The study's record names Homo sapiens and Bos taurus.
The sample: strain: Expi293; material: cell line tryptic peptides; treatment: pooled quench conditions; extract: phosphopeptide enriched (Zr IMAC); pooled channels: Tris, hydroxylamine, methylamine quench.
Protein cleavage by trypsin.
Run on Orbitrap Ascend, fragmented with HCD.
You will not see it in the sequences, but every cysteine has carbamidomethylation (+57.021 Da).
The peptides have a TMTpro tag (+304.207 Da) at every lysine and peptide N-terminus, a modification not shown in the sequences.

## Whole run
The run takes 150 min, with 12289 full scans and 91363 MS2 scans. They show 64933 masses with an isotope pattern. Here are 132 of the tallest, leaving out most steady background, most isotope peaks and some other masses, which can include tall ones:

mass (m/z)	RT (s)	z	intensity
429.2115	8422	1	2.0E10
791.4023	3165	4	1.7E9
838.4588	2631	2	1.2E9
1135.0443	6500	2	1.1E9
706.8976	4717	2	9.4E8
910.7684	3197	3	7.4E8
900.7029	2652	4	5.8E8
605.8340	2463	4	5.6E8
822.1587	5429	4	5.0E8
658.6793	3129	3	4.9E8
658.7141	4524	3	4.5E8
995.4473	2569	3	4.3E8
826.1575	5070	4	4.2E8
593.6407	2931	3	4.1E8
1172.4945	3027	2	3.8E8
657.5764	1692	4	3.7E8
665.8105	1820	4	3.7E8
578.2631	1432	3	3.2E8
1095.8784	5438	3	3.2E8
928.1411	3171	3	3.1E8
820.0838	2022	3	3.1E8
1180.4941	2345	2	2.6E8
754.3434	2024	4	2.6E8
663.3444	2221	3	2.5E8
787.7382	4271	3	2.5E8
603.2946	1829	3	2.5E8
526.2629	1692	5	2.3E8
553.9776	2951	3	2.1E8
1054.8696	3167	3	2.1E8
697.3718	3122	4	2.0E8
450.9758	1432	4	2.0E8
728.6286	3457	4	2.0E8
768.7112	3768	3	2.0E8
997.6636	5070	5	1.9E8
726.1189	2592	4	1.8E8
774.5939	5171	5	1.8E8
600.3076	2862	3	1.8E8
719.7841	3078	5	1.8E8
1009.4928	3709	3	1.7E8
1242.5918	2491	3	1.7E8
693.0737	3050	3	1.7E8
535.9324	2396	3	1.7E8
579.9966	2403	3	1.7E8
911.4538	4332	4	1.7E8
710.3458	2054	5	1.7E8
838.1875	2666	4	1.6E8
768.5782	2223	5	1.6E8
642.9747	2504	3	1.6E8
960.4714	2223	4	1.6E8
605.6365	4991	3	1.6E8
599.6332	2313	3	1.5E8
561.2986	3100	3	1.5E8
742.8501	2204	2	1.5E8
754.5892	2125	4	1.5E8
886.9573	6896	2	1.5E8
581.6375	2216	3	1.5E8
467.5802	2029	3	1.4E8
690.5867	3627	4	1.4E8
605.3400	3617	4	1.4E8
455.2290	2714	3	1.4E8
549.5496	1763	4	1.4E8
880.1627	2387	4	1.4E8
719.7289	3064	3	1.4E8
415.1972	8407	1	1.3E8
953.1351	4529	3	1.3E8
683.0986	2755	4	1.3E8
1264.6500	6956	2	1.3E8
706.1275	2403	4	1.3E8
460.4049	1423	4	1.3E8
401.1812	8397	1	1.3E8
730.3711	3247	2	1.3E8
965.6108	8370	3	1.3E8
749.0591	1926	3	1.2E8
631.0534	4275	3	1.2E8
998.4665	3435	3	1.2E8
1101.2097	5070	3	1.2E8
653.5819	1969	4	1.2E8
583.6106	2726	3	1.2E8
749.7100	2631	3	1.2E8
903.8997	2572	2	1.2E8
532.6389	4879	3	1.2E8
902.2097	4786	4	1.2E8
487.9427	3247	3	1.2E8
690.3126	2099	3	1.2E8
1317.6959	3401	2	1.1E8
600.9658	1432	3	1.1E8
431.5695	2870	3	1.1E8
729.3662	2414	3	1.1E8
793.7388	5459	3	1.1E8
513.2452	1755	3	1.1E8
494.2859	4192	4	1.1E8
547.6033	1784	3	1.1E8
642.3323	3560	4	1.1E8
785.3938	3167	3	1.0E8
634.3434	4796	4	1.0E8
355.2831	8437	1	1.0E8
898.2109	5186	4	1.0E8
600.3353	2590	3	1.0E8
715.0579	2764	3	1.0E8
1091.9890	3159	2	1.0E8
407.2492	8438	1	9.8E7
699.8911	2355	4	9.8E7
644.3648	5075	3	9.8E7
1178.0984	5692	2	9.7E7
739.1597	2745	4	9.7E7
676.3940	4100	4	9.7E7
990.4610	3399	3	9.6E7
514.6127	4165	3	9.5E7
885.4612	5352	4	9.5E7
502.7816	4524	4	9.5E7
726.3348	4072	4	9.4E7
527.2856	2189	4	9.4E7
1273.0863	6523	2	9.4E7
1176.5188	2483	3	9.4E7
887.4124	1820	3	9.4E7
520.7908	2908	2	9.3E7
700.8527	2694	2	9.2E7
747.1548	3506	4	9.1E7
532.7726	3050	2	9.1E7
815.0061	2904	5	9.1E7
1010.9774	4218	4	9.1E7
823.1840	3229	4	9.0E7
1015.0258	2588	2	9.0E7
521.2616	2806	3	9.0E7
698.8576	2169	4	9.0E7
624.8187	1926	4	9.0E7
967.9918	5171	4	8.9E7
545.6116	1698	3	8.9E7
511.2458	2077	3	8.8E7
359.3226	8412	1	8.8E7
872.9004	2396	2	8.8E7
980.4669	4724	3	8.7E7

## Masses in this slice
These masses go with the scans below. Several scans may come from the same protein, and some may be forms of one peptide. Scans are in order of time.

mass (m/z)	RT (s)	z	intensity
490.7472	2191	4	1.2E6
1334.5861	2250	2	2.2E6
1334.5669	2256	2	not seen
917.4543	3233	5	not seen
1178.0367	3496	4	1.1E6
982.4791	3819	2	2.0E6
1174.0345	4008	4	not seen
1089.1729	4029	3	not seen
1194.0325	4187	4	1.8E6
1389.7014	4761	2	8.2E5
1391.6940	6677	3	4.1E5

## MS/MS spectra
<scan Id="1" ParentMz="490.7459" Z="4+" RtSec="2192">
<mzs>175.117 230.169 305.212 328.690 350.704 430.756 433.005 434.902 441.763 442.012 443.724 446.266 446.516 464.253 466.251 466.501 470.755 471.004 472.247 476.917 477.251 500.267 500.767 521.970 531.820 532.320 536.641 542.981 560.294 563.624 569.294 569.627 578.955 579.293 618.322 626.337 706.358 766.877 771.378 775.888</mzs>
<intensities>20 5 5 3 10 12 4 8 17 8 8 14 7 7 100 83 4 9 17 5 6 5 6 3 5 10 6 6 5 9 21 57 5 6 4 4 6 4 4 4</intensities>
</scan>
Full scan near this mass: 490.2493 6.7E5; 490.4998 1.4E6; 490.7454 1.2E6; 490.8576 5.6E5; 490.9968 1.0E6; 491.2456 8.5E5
Sequence: EGS[+79.9663]FRLSGGGRPAER [0.75]
Peak labels: y1 = 175.117; y4 = 472.247; y9^2 = 443.724; y10^2 = 500.267; y12^3 = 434.902; b3-98 = 560.294; p-98^4 = 466.251; tag ion = 305.212; p-98^4 iso1 = 466.501; y10^2 iso1 = 500.767

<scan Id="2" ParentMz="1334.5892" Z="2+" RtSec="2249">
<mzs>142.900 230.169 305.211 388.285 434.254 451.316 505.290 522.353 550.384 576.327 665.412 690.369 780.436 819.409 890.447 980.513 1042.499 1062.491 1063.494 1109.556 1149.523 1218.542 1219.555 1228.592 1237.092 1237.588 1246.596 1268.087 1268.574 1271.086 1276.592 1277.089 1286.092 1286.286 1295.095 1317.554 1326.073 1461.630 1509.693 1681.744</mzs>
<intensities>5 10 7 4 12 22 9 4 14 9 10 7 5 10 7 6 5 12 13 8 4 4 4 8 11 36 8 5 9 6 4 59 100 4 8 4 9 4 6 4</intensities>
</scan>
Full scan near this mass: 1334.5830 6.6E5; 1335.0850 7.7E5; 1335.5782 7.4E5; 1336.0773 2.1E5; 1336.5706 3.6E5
Sequence: EAANEAGDSS[+79.9663]QDEAEDDVK [0.95]; else EAANEAGDS[+79.9663]SQDEAEDDVK [0.05]
The doubt is over which residue is modified.
Peak labels for the first candidate: y1 = 451.316; y2 = 550.384; y3 = 665.412; y4 = 780.436; y6 = 980.513; y7 = 1109.556; b1 = 434.254; b2 = 505.290; b3 = 576.327; b4 = 690.369; b5 = 819.409; b6 = 890.447; b8 = 1062.491; b9 = 1149.523; b10-98 = 1218.542; b12-98 = 1461.630; p-17^2 = 1326.073; tag ion = 305.211; b8 iso1 = 1063.494; b10-98 iso1 = 1219.555

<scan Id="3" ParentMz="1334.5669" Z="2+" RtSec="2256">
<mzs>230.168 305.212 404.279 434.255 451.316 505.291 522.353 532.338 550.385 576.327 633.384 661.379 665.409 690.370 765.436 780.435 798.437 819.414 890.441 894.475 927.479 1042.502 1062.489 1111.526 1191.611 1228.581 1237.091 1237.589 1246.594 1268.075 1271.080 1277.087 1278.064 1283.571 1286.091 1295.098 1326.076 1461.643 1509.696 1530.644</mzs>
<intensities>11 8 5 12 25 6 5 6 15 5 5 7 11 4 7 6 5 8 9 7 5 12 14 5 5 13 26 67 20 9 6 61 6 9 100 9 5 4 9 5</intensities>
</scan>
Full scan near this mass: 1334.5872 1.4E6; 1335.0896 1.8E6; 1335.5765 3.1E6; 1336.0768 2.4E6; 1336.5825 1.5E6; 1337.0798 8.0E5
Sequence: EAANEAGDS[+79.9663]SQDEAEDDVK [0.45]; else EAANEAGDSS[+79.9663]QDEAEDDVK [0.45]
The doubt is over which residue is modified.
Peak labels for the first candidate: y1 = 451.316; y2 = 550.385; y3 = 665.409; y4 = 780.435; b1 = 434.255; b2 = 505.291; b3 = 576.327; b4 = 690.370; b5 = 819.414; b6 = 890.441; b8 = 1062.489; b12-98 = 1461.643; p-17^2 = 1326.076; tag ion = 305.212

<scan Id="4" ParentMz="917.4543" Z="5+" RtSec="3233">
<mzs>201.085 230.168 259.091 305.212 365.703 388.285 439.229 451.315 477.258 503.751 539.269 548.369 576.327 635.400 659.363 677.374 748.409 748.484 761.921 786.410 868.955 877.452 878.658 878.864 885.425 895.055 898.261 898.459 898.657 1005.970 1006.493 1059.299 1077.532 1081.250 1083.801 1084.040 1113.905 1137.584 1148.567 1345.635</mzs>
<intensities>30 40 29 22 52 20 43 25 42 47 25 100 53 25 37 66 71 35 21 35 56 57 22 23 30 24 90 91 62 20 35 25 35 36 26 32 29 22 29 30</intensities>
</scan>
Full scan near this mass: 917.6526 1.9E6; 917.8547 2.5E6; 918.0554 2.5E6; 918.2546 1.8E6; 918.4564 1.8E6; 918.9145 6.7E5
Sequence: GDVTAEEAAGAS[+79.9663]PAKANGQENGHVKS[+79.9663]NGDLSPK [0.90]
Peak labels: y1 = 451.315; y2 = 548.369; y3 = 635.400; y4 = 748.484; b2 = 477.258; b3 = 576.327; b4 = 677.374; b5 = 748.409; b6 = 877.452; b7 = 1006.493; b8 = 1077.532; b9 = 1148.567; b4-18 = 659.363; b12-98 = 1345.635; int. AE = 201.085; int. EE = 259.091; tag ion = 305.212

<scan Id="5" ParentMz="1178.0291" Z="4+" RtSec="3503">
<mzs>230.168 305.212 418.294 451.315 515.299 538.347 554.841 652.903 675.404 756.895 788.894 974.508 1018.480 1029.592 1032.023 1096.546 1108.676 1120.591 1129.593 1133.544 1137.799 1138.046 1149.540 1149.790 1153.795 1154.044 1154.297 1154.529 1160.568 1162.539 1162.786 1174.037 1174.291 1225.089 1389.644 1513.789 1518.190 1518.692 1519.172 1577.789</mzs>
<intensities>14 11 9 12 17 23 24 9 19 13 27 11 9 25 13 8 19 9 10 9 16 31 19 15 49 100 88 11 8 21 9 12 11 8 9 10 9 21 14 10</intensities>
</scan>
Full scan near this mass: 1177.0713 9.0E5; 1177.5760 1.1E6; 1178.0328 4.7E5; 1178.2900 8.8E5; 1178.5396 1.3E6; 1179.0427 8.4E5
Sequence: IKEEPVS[+79.9663]EEGEEDEEQEAEEEPM[+15.9949]DTSPSGLHSK [0.85]
Peak labels: y1 = 451.315; y2 = 538.347; y3 = 675.404; y7 = 1029.592; y7^2 = 515.299; y12^2 = 788.894; b1 = 418.294; b4 = 1108.676; b4^2 = 554.841; b6^2 = 652.903; y12-64^2 = 756.895; b15-98^2 = 1160.568; b21-98^2 = 1518.190; tag ion = 305.212; b21-98^2 iso1 = 1518.692

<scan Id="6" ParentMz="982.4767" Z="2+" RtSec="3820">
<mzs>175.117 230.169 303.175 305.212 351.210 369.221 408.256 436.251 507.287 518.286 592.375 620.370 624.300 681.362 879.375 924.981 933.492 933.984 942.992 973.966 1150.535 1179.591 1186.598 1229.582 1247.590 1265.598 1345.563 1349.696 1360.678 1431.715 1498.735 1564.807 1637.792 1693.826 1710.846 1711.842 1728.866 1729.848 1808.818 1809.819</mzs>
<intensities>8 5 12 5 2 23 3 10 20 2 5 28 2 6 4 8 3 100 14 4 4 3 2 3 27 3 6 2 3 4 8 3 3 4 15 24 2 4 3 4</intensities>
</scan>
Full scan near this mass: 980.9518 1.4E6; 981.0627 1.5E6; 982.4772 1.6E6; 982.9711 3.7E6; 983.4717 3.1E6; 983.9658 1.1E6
Sequence: SGSGIS[+79.9663]VISSTSVDQR [0.15]; else S[+79.9663]GSGISVISSTSVDQR [0.15]; else SGS[+79.9663]GISVISSTSVDQR [0.10]; else SGSGISVIS[+79.9663]STSVDQR [0.05]
The doubt is over which residue is modified.
Peak labels for the first candidate: y1 = 175.117; y2 = 303.175; b11 = 1360.678; b3-18 = 518.286; p-98^2 = 933.492; p-17^2 = 973.966; tag ion = 305.212

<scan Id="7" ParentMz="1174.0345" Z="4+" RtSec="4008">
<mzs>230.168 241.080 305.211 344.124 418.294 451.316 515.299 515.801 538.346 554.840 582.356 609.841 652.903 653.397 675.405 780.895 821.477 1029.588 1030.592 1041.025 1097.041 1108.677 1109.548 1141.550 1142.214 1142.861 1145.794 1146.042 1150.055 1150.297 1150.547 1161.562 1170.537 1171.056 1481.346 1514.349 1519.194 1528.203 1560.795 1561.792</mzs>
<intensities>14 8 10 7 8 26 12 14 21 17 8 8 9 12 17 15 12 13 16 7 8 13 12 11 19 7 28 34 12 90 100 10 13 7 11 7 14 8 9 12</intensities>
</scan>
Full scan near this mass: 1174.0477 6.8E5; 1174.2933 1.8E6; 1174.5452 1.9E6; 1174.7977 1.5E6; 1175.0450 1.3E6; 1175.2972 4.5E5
Relative to scan 5, this peptide measures about 15.98 Da lighter. Shared peaks include that scan's b4, b4^2, b6^2, y1, y2, y3, y7 and y7^2. Shifted by that mass, divided by the ion's charge: that scan's y12^2 to 780.895.
Sequence: IKEEPVS[+79.9663]EEGEEDEEQEAEEEPMDTSPSGLHSK [0.85]
Peak labels: y1 = 451.316; y2 = 538.346; y3 = 675.405; y7 = 1029.588; y7^2 = 515.299; y12 = 1560.795; y12^2 = 780.895; b1 = 418.294; b4 = 1108.677; b4^2 = 554.840; b6^2 = 652.903; int. PMD = 344.124; tag ion = 305.211; y7^2 iso1 = 515.801; y7 iso1 = 1030.592; y12 iso1 = 1561.792

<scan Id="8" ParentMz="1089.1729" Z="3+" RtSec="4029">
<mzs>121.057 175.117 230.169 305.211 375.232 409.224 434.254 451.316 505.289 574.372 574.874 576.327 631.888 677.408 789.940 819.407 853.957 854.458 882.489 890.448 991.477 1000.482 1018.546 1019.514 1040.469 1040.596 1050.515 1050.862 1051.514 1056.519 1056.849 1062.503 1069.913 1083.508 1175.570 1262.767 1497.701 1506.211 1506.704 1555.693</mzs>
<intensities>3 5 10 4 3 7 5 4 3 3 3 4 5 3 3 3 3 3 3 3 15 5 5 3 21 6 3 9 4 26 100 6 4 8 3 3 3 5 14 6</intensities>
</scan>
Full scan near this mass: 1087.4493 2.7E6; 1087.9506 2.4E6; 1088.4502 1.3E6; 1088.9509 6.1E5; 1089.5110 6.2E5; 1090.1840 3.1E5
Sequence: EAANEAGDSS[+79.9663]QDEAEDDVKQITVR [0.50]; else EAANEAGDS[+79.9663]SQDEAEDDVKQITVR [0.40]
The doubt is over which residue is modified.
Peak labels for the first candidate: y1 = 175.117; y3 = 375.232; y7^2 = 574.372; y8 = 1262.767; y8^2 = 631.888; y12^2 = 853.957; b1 = 434.254; b2 = 505.289; b3 = 576.327; b5 = 819.407; b6 = 890.448; b8 = 1062.503; p-98^3 = 1056.519; p-17^3 = 1083.508; tag ion = 305.211; y7^2 iso1 = 574.874; y12^2 iso1 = 854.458

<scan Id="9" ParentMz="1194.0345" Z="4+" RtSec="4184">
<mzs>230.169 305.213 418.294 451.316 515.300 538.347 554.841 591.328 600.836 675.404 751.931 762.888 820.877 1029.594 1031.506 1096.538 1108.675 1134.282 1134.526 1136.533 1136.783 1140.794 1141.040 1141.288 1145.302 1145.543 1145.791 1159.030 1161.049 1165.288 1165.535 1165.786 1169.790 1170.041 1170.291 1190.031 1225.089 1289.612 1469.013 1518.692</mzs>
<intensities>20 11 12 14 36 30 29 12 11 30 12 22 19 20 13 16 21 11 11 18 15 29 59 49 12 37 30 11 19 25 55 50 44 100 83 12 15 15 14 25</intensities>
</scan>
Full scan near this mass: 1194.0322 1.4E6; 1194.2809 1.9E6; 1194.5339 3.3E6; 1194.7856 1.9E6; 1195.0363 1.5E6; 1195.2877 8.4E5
Against scan 7, the neutral mass is about 80.00 Da heavier. Shared peaks include that scan's b1, b4, b4^2, y1, y2, y3, y7 and y7^2. Moved by the same mass, divided by the ion's charge: that scan's y12^2 to 820.877.
Sequence: IKEEPVS[+79.9663]EEGEEDEEQEAEEEPMDTS[+79.9663]PSGLHSK [0.75]; else IKEEPVS[+79.9663]EEGEEDEEQEAEEEPMDT[+79.9663]SPSGLHSK [0.10]
The doubt is over which residue is modified.
Peak labels for the first candidate: y1 = 451.316; y2 = 538.347; y3 = 675.404; y7 = 1029.594; y7^2 = 515.300; y12^2 = 820.877; b1 = 418.294; b4 = 1108.675; b4^2 = 554.841; b8-98^2 = 751.931; tag ion = 305.213

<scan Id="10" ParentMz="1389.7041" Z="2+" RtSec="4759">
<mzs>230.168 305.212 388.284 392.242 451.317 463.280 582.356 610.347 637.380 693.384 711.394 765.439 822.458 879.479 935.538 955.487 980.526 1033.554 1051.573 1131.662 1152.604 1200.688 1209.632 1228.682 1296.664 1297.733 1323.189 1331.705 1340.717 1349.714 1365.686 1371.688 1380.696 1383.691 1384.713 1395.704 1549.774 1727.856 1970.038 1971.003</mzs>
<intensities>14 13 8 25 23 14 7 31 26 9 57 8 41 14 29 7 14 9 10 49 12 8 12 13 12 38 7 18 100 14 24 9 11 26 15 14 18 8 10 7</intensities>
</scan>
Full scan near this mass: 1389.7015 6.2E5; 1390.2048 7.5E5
Sequence: SAFTPATATGSSPS[+79.9663]PVLGQGEK [0.99]
Peak labels: y1 = 451.317; y3 = 637.380; y4 = 765.439; y5 = 822.458; y6 = 935.538; y8 = 1131.662; y10 = 1395.704; y14 = 1727.856; b1 = 392.242; b2 = 463.280; b3 = 610.347; b4 = 711.394; b6 = 879.479; b7 = 980.526; b8 = 1051.573; b9 = 1152.604; b10 = 1209.632; b11 = 1296.664; b12 = 1383.691; y9-98 = 1200.688; y10-98 = 1297.733; y18-98 = 1970.038; b4-18 = 693.384; b8-18 = 1033.554; b12-18 = 1365.686; b14-98 = 1549.774; a3 = 582.356; p-98^2 = 1340.717; p-18^2 = 1380.696; tag ion = 305.212

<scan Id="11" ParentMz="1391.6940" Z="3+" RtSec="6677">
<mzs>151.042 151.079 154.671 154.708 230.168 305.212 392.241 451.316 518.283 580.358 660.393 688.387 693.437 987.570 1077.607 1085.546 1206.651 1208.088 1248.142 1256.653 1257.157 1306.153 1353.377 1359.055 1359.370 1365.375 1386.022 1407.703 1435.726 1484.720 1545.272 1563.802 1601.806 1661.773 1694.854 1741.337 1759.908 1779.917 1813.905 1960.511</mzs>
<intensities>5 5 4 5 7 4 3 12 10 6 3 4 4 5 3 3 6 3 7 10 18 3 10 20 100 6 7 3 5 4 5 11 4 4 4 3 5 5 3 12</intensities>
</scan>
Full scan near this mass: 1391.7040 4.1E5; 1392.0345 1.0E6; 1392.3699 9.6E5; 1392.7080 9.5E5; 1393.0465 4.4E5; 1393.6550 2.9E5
Sequence: SGS[+79.9663]GISVISSTSVDQRLPEEPVLEDEQQQLEK [0.75]; else SGSGIS[+79.9663]VISSTSVDQRLPEEPVLEDEQQQLEK [0.10]
The doubt is over which residue is modified.
Peak labels for the first candidate: y1 = 451.316; y2 = 580.358; y3 = 693.437; y6 = 1077.607; y7 = 1206.651; y10 = 1563.802; y12 = 1759.908; y18^2 = 1256.653; b1 = 392.241; b8 = 1085.546; b14 = 1661.773; y18-17^2 = 1248.142; y30-98^2 = 1813.905; b3-98 = 518.283; b5-98 = 688.387; b8-98 = 987.570; p-17^3 = 1386.022; tag ion = 305.212; y18^2 iso1 = 1257.157

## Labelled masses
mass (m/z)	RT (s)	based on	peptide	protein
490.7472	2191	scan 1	EGS[+79.9663]FRLSGGGRPAER (uncertain)	NUMBL, if the peptide is right
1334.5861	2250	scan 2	EAANEAGDSS[+79.9663]QDEAEDDVK (site uncertain)	POLR3E
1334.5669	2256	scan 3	EAANEAGDS[+79.9663]SQDEAEDDVK (site uncertain)	POLR3E
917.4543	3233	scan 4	GDVTAEEAAGAS[+79.9663]PAKANGQENGHVKS[+79.9663]NGDLSPK	MARCKSL1
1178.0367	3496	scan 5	IKEEPVS[+79.9663]EEGEEDEEQEAEEEPM[+15.9949]DTSPSGLHSK	POLR3E
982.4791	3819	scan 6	SGSGIS[+79.9663]VISSTSVDQR (only a guess)	ITSN1, if the peptide is right
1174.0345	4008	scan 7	IKEEPVS[+79.9663]EEGEEDEEQEAEEEPMDTSPSGLHSK	POLR3E
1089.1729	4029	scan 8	EAANEAGDSS[+79.9663]QDEAEDDVKQITVR (site uncertain)	POLR3E
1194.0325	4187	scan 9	IKEEPVS[+79.9663]EEGEEDEEQEAEEEPMDTS[+79.9663]PSGLHSK (site uncertain)	POLR3E
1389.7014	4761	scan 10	SAFTPATATGSSPS[+79.9663]PVLGQGEK	ITSN1
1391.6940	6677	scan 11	SGS[+79.9663]GISVISSTSVDQRLPEEPVLEDEQQQLEK (site uncertain)	ITSN1

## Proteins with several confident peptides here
- Scans 2, 3, 5, 7, 8 and 9: 3 peptides of DNA-directed RNA polymerase III subunit RPC5 (POLR3E, Q9NVU0). These scans cover residues 153-176 and 497-529 of its 708 residues.
- Scans 10 and 11: 2 peptides of Intersectin-1 (ITSN1, Q15811). These scans cover residues 313-344 and 891-912 of its 1721 residues. Scan 6 may belong here too.